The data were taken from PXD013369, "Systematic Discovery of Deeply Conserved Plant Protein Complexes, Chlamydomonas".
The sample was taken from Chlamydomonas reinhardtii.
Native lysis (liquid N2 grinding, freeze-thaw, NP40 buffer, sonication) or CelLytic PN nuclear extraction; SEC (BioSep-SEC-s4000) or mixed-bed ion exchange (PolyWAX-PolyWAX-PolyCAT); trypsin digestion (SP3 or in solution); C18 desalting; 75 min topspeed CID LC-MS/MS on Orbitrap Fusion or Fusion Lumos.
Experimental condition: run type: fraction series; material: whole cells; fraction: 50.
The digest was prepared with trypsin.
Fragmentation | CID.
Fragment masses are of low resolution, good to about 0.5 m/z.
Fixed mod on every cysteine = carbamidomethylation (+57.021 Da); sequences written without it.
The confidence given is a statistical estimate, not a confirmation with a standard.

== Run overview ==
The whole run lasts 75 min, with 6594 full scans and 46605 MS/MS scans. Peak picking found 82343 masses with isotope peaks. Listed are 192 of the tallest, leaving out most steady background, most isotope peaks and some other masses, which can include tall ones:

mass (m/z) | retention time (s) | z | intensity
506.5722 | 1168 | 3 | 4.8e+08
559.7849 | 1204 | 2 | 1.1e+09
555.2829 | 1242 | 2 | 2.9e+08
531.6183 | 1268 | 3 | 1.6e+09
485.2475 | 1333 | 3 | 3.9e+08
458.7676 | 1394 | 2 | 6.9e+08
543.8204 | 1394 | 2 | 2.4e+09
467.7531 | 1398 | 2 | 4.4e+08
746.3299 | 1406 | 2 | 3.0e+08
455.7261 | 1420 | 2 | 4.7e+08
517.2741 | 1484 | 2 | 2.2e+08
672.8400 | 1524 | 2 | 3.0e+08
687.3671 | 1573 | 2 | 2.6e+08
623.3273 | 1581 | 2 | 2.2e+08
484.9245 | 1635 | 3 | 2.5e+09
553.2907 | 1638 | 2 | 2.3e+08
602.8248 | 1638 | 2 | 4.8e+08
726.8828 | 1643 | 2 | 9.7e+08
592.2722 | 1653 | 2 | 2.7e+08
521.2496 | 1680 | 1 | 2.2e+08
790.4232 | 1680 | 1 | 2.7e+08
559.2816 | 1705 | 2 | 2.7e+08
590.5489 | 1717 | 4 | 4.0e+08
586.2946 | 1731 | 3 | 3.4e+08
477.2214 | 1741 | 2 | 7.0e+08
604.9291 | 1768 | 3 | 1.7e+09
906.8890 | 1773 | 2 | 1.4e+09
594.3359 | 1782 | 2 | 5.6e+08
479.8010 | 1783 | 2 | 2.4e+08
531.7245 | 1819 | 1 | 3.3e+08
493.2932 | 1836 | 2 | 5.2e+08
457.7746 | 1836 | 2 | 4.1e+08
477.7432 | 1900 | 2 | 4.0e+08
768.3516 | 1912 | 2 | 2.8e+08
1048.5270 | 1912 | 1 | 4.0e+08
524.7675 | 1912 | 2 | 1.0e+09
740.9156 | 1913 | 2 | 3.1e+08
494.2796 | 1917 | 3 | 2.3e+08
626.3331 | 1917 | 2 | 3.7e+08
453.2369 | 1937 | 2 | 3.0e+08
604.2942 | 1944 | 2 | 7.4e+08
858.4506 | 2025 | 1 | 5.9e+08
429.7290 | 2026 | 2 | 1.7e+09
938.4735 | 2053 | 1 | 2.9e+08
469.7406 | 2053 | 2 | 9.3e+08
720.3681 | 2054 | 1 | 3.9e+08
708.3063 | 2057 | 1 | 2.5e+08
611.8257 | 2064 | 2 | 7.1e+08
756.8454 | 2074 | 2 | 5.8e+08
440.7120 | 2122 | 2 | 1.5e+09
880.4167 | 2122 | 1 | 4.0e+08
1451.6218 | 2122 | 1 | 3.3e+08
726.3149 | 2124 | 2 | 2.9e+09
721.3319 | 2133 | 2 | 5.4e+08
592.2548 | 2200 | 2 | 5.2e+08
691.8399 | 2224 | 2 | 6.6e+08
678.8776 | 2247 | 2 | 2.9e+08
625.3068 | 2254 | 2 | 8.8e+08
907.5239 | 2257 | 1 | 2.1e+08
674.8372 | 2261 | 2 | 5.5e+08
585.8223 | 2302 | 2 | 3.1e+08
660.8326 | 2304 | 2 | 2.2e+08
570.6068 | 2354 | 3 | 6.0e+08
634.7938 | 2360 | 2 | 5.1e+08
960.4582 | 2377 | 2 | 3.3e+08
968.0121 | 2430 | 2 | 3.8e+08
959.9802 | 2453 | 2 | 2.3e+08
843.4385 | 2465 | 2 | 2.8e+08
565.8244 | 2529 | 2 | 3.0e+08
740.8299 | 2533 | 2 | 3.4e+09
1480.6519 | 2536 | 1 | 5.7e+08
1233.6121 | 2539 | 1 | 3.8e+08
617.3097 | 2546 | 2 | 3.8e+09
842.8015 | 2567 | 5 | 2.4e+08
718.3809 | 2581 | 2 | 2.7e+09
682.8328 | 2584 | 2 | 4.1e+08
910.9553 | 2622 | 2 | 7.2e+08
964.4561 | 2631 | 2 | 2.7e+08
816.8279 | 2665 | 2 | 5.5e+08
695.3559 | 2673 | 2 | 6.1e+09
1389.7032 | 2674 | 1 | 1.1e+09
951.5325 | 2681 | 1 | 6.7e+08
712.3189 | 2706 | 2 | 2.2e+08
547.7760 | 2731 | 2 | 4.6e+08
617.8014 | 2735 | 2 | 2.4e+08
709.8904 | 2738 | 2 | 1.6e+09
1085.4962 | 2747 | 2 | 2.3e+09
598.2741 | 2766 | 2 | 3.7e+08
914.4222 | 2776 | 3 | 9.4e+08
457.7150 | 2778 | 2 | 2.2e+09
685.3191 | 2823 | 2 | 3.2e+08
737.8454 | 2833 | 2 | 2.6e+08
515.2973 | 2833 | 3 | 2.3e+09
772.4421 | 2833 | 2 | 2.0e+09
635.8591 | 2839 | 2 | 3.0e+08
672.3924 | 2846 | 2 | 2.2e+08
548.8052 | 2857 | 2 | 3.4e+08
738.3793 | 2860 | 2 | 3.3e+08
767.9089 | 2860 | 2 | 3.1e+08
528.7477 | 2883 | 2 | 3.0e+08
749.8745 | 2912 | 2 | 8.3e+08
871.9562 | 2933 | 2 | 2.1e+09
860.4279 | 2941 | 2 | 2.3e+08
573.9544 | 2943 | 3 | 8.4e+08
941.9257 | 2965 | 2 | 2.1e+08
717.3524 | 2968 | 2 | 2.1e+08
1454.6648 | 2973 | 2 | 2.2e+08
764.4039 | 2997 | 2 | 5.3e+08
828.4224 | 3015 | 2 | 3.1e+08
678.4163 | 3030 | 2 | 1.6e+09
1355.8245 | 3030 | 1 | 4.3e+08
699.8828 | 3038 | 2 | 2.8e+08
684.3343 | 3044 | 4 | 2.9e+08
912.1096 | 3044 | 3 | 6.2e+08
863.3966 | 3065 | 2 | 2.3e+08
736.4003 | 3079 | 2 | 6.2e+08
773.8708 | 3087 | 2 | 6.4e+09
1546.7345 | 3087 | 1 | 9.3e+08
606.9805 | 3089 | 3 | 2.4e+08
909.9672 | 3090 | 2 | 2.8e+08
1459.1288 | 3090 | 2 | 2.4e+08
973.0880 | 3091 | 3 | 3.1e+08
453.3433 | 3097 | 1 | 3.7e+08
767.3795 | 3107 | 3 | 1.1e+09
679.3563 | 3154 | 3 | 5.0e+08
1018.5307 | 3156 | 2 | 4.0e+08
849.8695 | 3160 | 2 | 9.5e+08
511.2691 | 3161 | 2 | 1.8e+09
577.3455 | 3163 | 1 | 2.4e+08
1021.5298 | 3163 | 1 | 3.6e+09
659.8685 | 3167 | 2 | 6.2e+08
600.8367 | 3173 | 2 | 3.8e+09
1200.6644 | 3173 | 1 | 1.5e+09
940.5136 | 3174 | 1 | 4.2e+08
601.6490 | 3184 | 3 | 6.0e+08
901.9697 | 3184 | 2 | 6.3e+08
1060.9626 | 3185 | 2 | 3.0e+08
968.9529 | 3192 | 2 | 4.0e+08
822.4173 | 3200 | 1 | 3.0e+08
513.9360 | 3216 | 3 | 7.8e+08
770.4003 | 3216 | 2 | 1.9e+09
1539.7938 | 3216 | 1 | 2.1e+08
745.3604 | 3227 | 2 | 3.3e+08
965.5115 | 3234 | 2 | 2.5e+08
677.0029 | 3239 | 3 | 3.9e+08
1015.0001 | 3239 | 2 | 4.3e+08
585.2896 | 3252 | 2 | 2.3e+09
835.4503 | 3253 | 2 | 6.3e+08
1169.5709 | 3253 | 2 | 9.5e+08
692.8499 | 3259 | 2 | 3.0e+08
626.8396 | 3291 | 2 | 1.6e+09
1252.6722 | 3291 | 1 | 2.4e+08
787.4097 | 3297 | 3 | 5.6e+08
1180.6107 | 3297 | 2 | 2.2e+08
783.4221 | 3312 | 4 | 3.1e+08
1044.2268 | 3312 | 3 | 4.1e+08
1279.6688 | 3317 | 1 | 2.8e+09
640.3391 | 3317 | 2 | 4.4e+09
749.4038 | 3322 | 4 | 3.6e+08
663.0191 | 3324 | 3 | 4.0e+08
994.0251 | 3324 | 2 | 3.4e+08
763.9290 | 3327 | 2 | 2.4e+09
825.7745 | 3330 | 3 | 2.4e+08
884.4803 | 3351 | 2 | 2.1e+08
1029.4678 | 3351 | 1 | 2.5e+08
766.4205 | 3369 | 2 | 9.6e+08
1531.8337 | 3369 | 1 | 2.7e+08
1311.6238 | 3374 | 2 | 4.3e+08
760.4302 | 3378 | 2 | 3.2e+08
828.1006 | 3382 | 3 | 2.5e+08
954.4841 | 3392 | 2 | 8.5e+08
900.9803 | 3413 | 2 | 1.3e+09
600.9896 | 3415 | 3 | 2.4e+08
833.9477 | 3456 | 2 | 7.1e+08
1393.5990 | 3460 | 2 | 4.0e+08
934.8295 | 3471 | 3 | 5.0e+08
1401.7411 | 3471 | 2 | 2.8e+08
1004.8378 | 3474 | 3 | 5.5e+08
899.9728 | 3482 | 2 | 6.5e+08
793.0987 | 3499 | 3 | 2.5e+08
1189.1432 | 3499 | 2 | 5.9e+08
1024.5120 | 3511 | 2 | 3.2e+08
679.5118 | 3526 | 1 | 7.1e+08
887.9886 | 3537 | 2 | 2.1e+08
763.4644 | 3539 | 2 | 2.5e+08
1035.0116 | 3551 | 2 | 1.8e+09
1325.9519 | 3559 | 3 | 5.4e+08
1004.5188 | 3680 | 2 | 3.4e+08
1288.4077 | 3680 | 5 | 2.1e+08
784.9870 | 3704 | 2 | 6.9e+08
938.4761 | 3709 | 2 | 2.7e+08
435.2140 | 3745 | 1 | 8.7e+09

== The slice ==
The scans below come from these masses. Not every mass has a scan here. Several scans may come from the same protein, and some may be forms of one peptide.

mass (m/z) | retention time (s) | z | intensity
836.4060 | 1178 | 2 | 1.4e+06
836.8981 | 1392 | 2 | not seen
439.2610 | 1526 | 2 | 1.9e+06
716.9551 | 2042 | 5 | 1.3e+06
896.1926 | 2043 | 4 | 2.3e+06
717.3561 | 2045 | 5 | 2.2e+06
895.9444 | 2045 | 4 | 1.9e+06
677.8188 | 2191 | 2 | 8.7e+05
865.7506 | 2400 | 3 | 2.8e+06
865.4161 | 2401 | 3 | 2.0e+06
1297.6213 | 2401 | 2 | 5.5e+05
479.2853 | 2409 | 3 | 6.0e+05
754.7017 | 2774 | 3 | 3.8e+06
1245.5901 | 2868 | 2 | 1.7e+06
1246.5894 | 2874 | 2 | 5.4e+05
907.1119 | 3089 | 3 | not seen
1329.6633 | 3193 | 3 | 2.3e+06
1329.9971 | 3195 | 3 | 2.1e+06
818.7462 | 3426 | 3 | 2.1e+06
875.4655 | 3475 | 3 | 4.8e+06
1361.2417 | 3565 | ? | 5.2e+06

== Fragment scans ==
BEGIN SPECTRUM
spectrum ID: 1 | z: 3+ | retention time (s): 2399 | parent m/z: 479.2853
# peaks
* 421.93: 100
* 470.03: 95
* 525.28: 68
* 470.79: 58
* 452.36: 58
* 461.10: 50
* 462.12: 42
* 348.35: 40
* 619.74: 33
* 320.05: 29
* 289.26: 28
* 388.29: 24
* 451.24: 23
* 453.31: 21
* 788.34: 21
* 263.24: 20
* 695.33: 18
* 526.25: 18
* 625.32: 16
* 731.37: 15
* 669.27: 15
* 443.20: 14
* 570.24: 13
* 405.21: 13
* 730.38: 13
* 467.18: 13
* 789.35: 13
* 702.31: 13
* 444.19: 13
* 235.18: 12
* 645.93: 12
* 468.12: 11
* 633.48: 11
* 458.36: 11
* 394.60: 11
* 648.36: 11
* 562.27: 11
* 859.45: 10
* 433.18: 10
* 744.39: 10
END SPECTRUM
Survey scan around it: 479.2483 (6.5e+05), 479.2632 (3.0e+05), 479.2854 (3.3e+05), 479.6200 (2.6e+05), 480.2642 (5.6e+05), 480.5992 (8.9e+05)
Rank 1: RLPIPAYDHLLK [likely, 80%]; or anything else [unlikely, 20%]
Protein: glycine--tRNA ligase (CHLRE_10g433000v5, A0A2K3D9Z9), if the peptide is right
Annotation:
625.32 y5
788.34 y6
394.60 y6++
859.45 y7
289.26 b5++
648.36 b6
789.35 y6 iso1

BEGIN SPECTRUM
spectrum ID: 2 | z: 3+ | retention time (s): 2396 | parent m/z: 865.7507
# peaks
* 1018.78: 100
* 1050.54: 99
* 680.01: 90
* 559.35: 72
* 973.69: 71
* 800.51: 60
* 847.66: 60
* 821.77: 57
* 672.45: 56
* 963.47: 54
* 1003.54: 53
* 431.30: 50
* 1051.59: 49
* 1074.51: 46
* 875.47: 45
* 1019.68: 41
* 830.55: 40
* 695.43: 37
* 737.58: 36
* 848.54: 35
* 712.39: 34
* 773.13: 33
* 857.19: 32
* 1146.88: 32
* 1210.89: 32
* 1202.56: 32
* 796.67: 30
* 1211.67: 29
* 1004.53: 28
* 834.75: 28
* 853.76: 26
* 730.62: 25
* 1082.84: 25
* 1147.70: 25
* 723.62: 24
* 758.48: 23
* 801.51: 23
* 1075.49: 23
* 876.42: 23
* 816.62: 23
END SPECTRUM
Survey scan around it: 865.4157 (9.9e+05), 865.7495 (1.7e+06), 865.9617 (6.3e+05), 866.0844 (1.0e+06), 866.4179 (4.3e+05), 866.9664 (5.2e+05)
Rank 1: QQQQQAYGAAQQDVSYQLQQQR with an M+1 precursor [confident, 98%]
Protein: SH2 domain-containing protein (CHLRE_12g489150v5, A0A2K3D274)
Annotation:
431.30 y3
559.35 y4
672.45 y5
800.51 y6
963.47 y7
1050.54 y8
796.67 y13++
712.39 b6
875.47 b7
1003.54 b9
1074.51 b10
1202.56 b11
723.62 b13++
773.13 b14++
816.62 b15++
1018.78 b18++
1082.84 b19++
1146.88 b20++
1210.89 b21++
801.51 y6 iso1
876.42 b7 iso1
1004.53 b9 iso1
1051.59 y8 iso1
1075.49 b10 iso1

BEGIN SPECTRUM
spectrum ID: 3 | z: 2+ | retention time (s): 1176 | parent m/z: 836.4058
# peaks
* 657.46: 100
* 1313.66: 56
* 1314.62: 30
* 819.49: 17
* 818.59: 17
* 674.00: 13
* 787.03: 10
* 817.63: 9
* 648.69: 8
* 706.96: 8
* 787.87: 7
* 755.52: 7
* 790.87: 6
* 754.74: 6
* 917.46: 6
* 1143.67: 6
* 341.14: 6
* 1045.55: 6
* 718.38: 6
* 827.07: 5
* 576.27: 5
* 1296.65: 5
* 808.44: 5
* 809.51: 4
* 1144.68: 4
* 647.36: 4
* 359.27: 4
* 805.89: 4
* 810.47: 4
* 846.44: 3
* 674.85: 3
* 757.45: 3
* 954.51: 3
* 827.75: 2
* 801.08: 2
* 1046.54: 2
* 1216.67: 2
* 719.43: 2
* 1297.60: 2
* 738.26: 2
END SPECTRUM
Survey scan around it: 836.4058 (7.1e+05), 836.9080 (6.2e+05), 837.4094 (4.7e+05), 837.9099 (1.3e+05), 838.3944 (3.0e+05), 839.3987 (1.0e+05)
Rank 1: ASTVPGNGAAQAANAESR [confident, 99%]
Protein: SH2 domain-containing protein (CHLRE_12g489150v5, A0A2K3D274)
Annotation:
576.27 y5
647.36 y6
718.38 y7
846.44 y8
917.46 y9
1045.55 y11
1216.67 y13
1313.66 y14
657.46 y14++
706.96 y15++
757.45 y16++
801.08 y17++
359.27 b4
755.52 b9
954.51 b11
1296.65 y14-NH3
341.14 b4-H2O
808.44 b10-H2O
719.43 y7 iso1
1046.54 y11 iso1
1297.60 y14-NH3 iso1
1314.62 y14 iso1

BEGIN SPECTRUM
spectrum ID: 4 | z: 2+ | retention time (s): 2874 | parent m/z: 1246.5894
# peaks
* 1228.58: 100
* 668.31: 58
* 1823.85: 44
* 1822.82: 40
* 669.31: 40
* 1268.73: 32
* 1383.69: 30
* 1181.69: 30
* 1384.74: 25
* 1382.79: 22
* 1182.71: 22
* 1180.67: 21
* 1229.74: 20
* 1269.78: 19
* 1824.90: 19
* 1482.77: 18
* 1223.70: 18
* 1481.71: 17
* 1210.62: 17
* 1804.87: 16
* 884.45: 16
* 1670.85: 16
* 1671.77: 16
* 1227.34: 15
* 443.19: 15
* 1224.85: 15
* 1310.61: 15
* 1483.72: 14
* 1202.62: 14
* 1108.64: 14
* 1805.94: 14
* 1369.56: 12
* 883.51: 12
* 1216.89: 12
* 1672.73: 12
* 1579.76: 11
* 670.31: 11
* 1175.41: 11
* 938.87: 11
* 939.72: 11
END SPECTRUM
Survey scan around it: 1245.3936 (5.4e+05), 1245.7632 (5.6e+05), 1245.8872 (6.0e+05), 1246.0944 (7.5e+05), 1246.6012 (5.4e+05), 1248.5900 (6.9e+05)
Rank 1: AQ(deam)ALADSYGMVDSPSLSGAPGAPGGGR with an M+2 precursor [probable, 85%]; or anything else [unlikely, 15%]
Protein: SH2 domain-containing protein (CHLRE_12g489150v5, A0A2K3D274)
Annotation:
443.19 y5
668.31 y8
883.51 y11
1180.67 y14
1382.79 y16
1481.71 y17
1108.64 b11
1223.70 b12
1310.61 b13
1822.82 b19
1804.87 b19-H2O
1579.76 a16
1224.85 b12 iso1
1482.77 y17 iso1
1805.94 b19-H2O iso1
1823.85 b19 iso1

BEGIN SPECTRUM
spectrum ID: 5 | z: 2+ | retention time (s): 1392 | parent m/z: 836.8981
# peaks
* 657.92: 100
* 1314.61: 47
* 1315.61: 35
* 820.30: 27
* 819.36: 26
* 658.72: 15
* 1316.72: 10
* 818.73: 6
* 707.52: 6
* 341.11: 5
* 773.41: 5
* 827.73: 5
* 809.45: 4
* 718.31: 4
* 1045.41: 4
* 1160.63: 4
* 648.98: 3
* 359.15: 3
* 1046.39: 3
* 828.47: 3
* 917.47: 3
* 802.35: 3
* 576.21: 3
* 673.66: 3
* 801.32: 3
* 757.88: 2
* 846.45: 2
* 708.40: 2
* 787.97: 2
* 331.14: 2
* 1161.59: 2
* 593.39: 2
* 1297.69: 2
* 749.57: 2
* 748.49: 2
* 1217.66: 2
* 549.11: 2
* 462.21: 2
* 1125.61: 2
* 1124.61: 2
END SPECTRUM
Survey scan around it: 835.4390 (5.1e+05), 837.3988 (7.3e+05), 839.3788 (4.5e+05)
Against scan 3, this peptide measures about 0.98 Da heavier. Shared peaks include that scan's y5, y7, y8, y9, y11, y14++, y16++ and y17++.
Rank 1: ASTVPGN(deam)GAAQAANAESR [probable, 95%]
Protein: SH2 domain-containing protein (CHLRE_12g489150v5, A0A2K3D274)
Annotation:
462.21 y4
576.21 y5
718.31 y7
846.45 y8
917.47 y9
1045.41 y11
1160.63 y12
1314.61 y14
657.92 y14++
707.52 y15++
757.88 y16++
801.32 y17++
359.15 b4
648.98 y14-H2O++
341.11 b4-H2O
809.45 b10-H2O
331.14 a4
1046.39 y11 iso1
1161.59 y12 iso1
1315.61 y14 iso1

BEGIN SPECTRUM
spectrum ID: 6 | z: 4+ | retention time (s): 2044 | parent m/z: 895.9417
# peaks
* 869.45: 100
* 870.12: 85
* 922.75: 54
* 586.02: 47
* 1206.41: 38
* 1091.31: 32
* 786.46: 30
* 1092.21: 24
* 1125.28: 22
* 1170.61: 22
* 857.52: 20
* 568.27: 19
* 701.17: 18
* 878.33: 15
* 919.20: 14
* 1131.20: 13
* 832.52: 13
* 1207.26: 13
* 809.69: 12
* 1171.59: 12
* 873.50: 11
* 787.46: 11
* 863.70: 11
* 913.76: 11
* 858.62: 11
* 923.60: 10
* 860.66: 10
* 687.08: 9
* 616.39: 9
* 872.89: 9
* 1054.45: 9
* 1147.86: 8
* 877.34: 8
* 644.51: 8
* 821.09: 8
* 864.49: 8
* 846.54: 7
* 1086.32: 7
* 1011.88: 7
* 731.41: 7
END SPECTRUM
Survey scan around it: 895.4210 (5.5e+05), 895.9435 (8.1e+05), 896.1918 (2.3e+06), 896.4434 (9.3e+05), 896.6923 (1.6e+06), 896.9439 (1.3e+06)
Rank 1: AHVLTQQDKEHIGTWVPPEEDPNLDDKGQQR [probable, 90%]
Protein: SH2 domain-containing protein (CHLRE_12g489150v5, A0A2K3D274)
Annotation:
616.39 y5
731.41 y6
846.54 y7
1170.61 y10
586.02 y10++
821.09 y14++
869.45 y15++
919.20 y16++
1011.88 y17++
1091.31 y19++
1147.86 y20++
1125.28 y29+++
644.51 b11++
701.17 b12++
872.89 b15++
922.75 b16++
1206.41 b21++
1171.59 y10 iso1

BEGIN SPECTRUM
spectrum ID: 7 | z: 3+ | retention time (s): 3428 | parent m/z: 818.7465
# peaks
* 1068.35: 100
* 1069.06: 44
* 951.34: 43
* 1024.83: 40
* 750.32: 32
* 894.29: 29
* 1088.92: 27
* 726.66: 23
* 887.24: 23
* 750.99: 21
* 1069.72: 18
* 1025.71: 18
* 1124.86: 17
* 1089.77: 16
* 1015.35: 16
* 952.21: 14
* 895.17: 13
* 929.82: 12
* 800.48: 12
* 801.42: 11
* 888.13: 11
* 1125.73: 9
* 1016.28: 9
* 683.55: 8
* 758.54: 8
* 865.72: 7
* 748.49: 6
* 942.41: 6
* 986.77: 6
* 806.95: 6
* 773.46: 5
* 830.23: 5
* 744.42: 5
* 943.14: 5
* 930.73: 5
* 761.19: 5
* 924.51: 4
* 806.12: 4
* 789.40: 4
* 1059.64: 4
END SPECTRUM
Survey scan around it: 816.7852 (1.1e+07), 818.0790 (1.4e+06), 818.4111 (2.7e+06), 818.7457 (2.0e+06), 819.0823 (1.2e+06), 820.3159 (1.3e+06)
Rank 1: GFISFQDYEFTNLEFLKPTR with an M+2 precursor [probable, 85%]; or GFISFQDYEFTN(deam)LEFLKPTR with an M+1 precursor [unlikely, 5%]
The extra dalton could be deamidation or an isotope peak.
Protein: SH2 domain-containing protein (CHLRE_12g489150v5, A0A2K3D274)
Annotation for the first candidate:
887.24 y14++
951.34 y15++
1024.83 y16++
1068.35 y17++
1124.86 y18++
750.32 y18+++
1088.92 b18++

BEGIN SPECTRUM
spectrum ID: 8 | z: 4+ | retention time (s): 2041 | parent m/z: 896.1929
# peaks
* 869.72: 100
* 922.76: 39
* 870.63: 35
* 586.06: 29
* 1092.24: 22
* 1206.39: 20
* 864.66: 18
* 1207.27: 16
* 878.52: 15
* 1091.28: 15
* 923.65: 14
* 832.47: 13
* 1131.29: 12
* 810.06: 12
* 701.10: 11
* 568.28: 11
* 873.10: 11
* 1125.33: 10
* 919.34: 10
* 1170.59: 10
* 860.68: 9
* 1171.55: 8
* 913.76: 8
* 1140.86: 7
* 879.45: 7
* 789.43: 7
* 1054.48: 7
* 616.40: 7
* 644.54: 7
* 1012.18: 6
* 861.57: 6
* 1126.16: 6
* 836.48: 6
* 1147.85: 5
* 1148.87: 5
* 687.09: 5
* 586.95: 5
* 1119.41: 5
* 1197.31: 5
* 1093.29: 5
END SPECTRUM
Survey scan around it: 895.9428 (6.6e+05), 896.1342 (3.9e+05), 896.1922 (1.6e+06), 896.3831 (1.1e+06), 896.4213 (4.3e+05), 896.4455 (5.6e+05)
Rank 1: AHVLTQQDKEHIGTWVPPEEDPNLDDKGQQR with an M+1 precursor [probable, 85%]; or anything else [unlikely, 15%]
Protein: SH2 domain-containing protein (CHLRE_12g489150v5, A0A2K3D274)
Annotation:
616.40 y5
1170.59 y10
586.06 y10++
869.72 y15++
919.34 y16++
1012.18 y17++
1091.28 y19++
1147.85 y20++
1092.24 y28+++
644.54 b11++
701.10 b12++
873.10 b15++
922.76 b16++
1206.39 b21++
1171.55 y10 iso1

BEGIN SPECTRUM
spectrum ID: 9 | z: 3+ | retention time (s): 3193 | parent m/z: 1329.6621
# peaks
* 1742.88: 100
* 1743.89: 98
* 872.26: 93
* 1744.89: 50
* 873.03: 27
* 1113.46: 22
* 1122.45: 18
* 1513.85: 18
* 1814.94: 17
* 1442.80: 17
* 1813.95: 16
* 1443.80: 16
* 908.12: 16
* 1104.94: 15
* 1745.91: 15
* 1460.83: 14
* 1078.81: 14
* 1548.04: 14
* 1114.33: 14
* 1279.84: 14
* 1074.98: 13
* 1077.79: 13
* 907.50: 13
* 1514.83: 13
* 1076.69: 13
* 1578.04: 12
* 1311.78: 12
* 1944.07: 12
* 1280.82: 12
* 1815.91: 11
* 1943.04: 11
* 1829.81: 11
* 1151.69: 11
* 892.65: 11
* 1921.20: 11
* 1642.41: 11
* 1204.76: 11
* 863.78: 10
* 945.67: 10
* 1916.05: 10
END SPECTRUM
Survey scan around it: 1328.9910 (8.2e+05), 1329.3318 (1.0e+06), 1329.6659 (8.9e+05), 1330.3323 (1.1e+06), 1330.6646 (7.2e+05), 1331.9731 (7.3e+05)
Rank 1: ATGLALHEVGMAQYATSQLQTAPGQQQQMLQQMNALK with an M+2 precursor [possible, 45%]; or ATGLALHEVGMAQYATSQLQTAPGQ(deam)QQQMLQQMNALK with an M+1 precursor [unlikely, 10%]; or ATGLALHEVGMAQYATSQLQ(deam)TAPGQQQQMLQQMNALK with an M+1 precursor [unlikely, 10%]; or ATGLALHEVGMAQYATSQ(deam)LQTAPGQQQQMLQQMNALK with an M+1 precursor [unlikely, 5%]; or anything else [unlikely, 30%]
The extra dalton could be deamidation or an isotope peak.
Protein: SH2 domain-containing protein (CHLRE_12g489150v5, A0A2K3D274), if the peptide is right
Annotation for the first candidate:
945.67 y8
1076.69 y9
1204.76 y10
1460.83 y12
1742.88 y15
872.26 y15++
1813.95 y16
1078.81 y19++
892.65 b9
1151.69 b12
1279.84 b13
1442.80 b14
1513.85 b15
1943.04 b19
1122.45 b22++
1077.79 b21-H2O++
1280.82 b13 iso1
1514.83 b15 iso1
1743.89 y15 iso1
1814.94 y16 iso1
1944.07 b19 iso1

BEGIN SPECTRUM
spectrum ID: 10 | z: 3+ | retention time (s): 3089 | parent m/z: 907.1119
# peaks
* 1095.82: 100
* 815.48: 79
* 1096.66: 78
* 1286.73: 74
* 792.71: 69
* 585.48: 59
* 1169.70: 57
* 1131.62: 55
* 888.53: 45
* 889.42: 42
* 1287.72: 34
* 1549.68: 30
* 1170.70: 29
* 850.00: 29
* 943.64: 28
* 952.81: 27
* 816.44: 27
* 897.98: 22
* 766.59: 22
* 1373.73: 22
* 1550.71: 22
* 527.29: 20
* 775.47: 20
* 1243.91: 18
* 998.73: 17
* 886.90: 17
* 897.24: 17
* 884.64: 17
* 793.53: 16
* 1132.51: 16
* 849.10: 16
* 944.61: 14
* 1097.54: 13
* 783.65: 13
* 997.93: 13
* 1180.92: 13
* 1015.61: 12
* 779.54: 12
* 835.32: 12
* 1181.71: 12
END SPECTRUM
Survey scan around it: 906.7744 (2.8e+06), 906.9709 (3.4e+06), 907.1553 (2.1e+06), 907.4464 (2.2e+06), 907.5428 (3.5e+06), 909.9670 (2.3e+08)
Rank 1: TMAENGQDLHAFYAPGSLPETISLR with an M+1 precursor [probable, 90%]
Protein: SH2 domain-containing protein (CHLRE_12g489150v5, A0A2K3D274)
Annotation:
815.48 y7
1015.61 y9
1169.70 y11
1243.91 y23++
1549.68 b14
775.47 b14++
952.81 b18++
766.59 b14-H2O++
886.90 b17-H2O++
943.64 b18-H2O++
816.44 y7 iso1
1170.70 y11 iso1

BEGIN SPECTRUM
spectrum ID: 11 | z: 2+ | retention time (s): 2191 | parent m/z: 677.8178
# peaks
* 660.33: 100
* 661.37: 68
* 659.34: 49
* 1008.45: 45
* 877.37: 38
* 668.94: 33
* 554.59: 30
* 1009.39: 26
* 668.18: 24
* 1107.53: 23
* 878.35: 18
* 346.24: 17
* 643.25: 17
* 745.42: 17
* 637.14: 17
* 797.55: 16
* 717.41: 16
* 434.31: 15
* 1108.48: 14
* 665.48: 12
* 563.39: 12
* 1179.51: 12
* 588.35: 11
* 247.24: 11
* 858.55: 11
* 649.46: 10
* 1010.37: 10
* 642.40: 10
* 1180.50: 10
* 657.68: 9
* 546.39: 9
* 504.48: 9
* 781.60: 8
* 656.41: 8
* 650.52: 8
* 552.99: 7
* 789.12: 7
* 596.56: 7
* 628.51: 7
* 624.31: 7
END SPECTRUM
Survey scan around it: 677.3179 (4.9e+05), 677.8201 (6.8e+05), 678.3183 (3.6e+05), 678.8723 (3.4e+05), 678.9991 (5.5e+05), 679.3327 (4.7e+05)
Rank 1: VFVMCEDQAVR with an M+1 precursor [confident, 99%]
Protein: glycine--tRNA ligase (CHLRE_10g433000v5, A0A2K3D9Z9)
Annotation:
588.35 y5
717.41 y6
877.37 y7
1008.45 y8
1107.53 y9
554.59 y9++
247.24 b2
346.24 b3
1179.51 b10
668.18 precursor-H2O++
878.35 y7 iso1
1108.48 y9 iso1
1180.50 b10 iso1

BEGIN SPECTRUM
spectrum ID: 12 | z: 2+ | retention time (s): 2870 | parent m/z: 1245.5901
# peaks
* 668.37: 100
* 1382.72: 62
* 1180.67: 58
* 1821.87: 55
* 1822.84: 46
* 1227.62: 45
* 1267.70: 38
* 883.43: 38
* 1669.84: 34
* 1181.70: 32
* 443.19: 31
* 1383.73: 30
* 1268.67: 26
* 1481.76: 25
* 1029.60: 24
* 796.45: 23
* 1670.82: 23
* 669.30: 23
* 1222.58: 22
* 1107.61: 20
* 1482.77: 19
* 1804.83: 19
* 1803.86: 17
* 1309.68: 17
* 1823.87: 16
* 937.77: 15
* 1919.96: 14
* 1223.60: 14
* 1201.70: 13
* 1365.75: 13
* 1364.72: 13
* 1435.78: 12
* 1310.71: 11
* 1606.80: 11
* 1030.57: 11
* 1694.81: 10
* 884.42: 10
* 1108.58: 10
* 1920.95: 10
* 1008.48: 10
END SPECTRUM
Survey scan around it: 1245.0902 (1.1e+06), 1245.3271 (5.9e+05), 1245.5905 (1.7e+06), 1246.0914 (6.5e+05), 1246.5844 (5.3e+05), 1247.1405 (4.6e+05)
Rank 1: AQALADSYGMVDSPSLSGAPGAPGGGR with an M+1 precursor [probable, 90%]
Protein: SH2 domain-containing protein (CHLRE_12g489150v5, A0A2K3D274)
Annotation:
443.19 y5
668.37 y8
796.45 y10
883.43 y11
1180.67 y14
1267.70 y15
1382.72 y16
1481.76 y17
1669.84 y19
1919.96 y21
1008.48 b10
1107.61 b11
1222.58 b12
1309.68 b13
1606.80 b16
1821.87 b19
1364.72 y16-H2O
1365.75 y16-NH3
1803.86 b19-H2O
669.30 y8 iso1
884.42 y11 iso1
1108.58 b11 iso1
1181.70 y14 iso1
1223.60 b12 iso1
1268.67 y15 iso1
1310.71 b13 iso1
1383.73 y16 iso1
1482.77 y17 iso1
1670.82 y19 iso1
1822.84 b19 iso1
1920.95 y21 iso1

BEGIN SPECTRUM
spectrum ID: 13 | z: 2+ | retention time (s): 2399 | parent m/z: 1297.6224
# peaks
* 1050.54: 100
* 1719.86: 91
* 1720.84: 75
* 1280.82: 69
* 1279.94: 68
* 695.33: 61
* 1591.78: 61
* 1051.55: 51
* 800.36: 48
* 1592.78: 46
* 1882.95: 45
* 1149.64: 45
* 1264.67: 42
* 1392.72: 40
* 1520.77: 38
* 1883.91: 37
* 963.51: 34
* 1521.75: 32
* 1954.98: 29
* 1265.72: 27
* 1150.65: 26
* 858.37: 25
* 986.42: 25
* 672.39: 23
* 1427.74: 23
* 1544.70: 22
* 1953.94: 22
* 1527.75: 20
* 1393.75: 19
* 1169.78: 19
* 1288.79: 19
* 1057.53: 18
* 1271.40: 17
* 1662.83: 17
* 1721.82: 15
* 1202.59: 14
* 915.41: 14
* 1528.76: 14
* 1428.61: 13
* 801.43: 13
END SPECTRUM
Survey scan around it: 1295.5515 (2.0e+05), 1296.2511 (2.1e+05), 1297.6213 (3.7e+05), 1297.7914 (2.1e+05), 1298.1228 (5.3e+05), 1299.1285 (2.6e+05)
Rank 1: QQQQQAYGAAQQDVSYQLQQQR [confident, 99%]
Protein: SH2 domain-containing protein (CHLRE_12g489150v5, A0A2K3D274)
Annotation:
672.39 y5
800.36 y6
963.51 y7
1050.54 y8
1149.64 y9
1264.67 y10
1392.72 y11
1520.77 y12
1591.78 y13
1662.83 y14
1719.86 y15
1882.95 y16
1953.94 y17
1169.78 y20++
1202.59 b11
1544.70 b14
695.33 b6-NH3
858.37 b7-NH3
915.41 b8-NH3
986.42 b9-NH3
1057.53 b10-NH3
1427.74 b13-H2O
1527.75 b14-NH3
1288.79 precursor-H2O++
801.43 y6 iso1
1051.55 y8 iso1
1150.65 y9 iso1
1265.72 y10 iso1
1393.75 y11 iso1
1521.75 y12 iso1
1528.76 b14-NH3 iso1
1592.78 y13 iso1
1720.84 y15 iso1
1883.91 y16 iso1
1954.98 y17 iso1

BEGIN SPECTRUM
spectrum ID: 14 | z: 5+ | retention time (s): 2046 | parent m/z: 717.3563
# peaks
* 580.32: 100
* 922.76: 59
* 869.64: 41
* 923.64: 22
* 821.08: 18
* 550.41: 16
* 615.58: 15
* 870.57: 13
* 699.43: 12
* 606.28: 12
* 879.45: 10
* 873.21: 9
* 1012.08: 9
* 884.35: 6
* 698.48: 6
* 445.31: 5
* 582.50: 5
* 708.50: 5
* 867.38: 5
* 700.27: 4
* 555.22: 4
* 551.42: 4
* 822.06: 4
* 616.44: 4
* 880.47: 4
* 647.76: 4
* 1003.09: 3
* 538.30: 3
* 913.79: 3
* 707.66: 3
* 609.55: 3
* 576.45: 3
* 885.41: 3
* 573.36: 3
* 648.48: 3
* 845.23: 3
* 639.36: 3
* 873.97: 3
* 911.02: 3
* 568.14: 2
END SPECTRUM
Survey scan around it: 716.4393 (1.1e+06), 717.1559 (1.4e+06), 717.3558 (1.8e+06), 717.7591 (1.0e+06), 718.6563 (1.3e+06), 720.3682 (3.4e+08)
Rank 1: AHVLTQQDKEHIGTWVPPEEDPNLDDKGQQR with an M+2 precursor [possible, 60%]; or anything else [possible, 40%]
Protein: SH2 domain-containing protein (CHLRE_12g489150v5, A0A2K3D274), if the peptide is right
Annotation:
821.08 y14++
869.64 y15++
580.32 y15+++
1012.08 y17++
873.21 b15++
922.76 b16++
615.58 b16+++

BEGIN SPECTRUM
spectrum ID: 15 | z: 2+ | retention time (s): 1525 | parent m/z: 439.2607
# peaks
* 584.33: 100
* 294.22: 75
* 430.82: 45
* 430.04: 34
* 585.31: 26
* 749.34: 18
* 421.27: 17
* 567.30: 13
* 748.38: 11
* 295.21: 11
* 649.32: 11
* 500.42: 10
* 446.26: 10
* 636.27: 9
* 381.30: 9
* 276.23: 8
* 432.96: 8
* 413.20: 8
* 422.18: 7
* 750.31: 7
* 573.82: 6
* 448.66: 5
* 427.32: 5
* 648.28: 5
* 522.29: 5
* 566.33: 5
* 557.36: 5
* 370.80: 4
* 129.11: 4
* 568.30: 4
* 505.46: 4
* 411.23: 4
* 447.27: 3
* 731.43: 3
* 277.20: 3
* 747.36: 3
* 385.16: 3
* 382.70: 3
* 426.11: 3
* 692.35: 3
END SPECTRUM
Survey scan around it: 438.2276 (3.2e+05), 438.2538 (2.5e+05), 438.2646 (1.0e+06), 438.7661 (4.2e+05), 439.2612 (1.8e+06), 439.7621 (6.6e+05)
Rank 1: KLNIDFK [probable, 90%]
Protein: SH2 domain-containing protein (CHLRE_12g489150v5, A0A2K3D274)
Annotation:
294.22 y2
522.29 y4
636.27 y5
749.34 y6
584.33 b5
129.11 y1-H2O
276.23 y2-H2O
566.33 b5-H2O
567.30 b5-NH3
430.04 precursor-H2O++
568.30 b5-NH3 iso1
585.31 b5 iso1
750.31 y6 iso1

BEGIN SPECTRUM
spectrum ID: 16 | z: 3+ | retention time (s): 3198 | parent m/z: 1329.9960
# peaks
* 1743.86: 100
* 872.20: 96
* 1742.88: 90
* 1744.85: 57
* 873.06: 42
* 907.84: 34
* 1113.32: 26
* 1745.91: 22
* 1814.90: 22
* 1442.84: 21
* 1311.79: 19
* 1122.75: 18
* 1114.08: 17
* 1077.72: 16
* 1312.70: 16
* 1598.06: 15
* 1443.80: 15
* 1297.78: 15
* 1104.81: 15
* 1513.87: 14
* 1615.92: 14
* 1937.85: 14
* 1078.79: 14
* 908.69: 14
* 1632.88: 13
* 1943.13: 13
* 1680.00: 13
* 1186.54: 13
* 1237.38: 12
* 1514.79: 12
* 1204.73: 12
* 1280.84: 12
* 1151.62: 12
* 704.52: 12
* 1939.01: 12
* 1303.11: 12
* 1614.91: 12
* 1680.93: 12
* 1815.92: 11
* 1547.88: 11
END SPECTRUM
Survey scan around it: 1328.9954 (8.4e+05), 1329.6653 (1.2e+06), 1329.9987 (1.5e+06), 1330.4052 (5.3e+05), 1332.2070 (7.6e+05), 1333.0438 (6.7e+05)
Rank 1: ATGLALHEVGMAQYATSQLQTAPGQQQQMLQQMN(deam)ALK with an M+2 precursor [unlikely, 15%]; or ATGLALHEVGMAQYATSQLQTAPGQQQ(deam)QMLQQMNALK with an M+2 precursor [unlikely, 15%]; or ATGLALHEVGMAQYATSQLQTAPGQQQQMLQ(deam)QMNALK with an M+2 precursor [unlikely, 15%]; or ATGLALHEVGMAQYATSQLQTAPGQQ(deam)QQMLQQMNALK with an M+2 precursor [unlikely, 15%]; or anything else [possible, 40%]
Protein: SH2 domain-containing protein (CHLRE_12g489150v5, A0A2K3D274), if the peptide is right
Annotation for the first candidate:
1077.72 y9
1814.90 y16
907.84 y16++
1186.54 y21++
1237.38 y22++
1547.88 y28++
1151.62 b12
1442.84 b14
1513.87 b15
1614.91 b16
1943.13 b19
1113.32 b22-H2O++
1078.79 y9 iso1
1443.80 b14 iso1
1514.79 b15 iso1
1615.92 b16 iso1
1815.92 y16 iso1

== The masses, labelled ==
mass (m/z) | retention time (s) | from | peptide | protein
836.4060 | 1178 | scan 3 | ASTVPGNGAAQAANAESR | SH2 domain-containing protein (A0A2K3D274)
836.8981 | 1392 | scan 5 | ASTVPGN(deam)GAAQAANAESR | SH2 domain-containing protein (A0A2K3D274)
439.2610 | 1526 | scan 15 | KLNIDFK | SH2 domain-containing protein (A0A2K3D274)
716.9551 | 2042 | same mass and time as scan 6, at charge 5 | AHVLTQQDKEHIGTWVPPEEDPNLDDKGQQR | SH2 domain-containing protein (A0A2K3D274)
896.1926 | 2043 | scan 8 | AHVLTQQDKEHIGTWVPPEEDPNLDDKGQQR with an M+1 precursor | SH2 domain-containing protein (A0A2K3D274)
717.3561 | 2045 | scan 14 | AHVLTQQDKEHIGTWVPPEEDPNLDDKGQQR with an M+2 precursor (uncertain) | SH2 domain-containing protein (A0A2K3D274), if the peptide is right
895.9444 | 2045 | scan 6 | AHVLTQQDKEHIGTWVPPEEDPNLDDKGQQR | SH2 domain-containing protein (A0A2K3D274)
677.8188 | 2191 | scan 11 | VFVMCEDQAVR with an M+1 precursor | glycine--tRNA ligase (A0A2K3D9Z9)
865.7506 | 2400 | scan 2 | QQQQQAYGAAQQDVSYQLQQQR with an M+1 precursor | SH2 domain-containing protein (A0A2K3D274)
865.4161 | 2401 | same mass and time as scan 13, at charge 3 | QQQQQAYGAAQQDVSYQLQQQR | SH2 domain-containing protein (A0A2K3D274)
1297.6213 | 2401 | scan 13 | QQQQQAYGAAQQDVSYQLQQQR | SH2 domain-containing protein (A0A2K3D274)
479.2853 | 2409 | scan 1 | RLPIPAYDHLLK (uncertain) | glycine--tRNA ligase (A0A2K3D9Z9), if the peptide is right
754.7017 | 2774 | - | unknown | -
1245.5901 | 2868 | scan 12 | AQALADSYGMVDSPSLSGAPGAPGGGR with an M+1 precursor | SH2 domain-containing protein (A0A2K3D274)
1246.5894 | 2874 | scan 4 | AQ(deam)ALADSYGMVDSPSLSGAPGAPGGGR with an M+2 precursor | SH2 domain-containing protein (A0A2K3D274)
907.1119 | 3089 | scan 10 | TMAENGQDLHAFYAPGSLPETISLR with an M+1 precursor | SH2 domain-containing protein (A0A2K3D274)
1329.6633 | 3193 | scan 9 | ATGLALHEVGMAQYATSQLQTAPGQQQQMLQQMNALK with an M+2 precursor (only a guess) | SH2 domain-containing protein (A0A2K3D274), if the peptide is right
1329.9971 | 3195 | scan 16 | ATGLALHEVGMAQYATSQLQTAPGQQQQMLQQMN(deam)ALK with an M+2 precursor (only a guess) | SH2 domain-containing protein (A0A2K3D274), if the peptide is right
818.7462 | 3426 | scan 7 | GFISFQDYEFTNLEFLKPTR with an M+2 precursor | SH2 domain-containing protein (A0A2K3D274)
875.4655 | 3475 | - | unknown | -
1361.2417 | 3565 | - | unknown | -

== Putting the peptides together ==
- Scans 2, 3, 4, 5, 6, 7, 8, 10, 12, 13 and 15: 7 peptides of SH2 domain-containing protein (CHLRE_12g489150v5, A0A2K3D274). These scans cover residues 55-79, 121-151, 218-244, 360-397, 439-445 and 583-604 of its 919 residues. Scans 9, 14 and 16 may belong here too.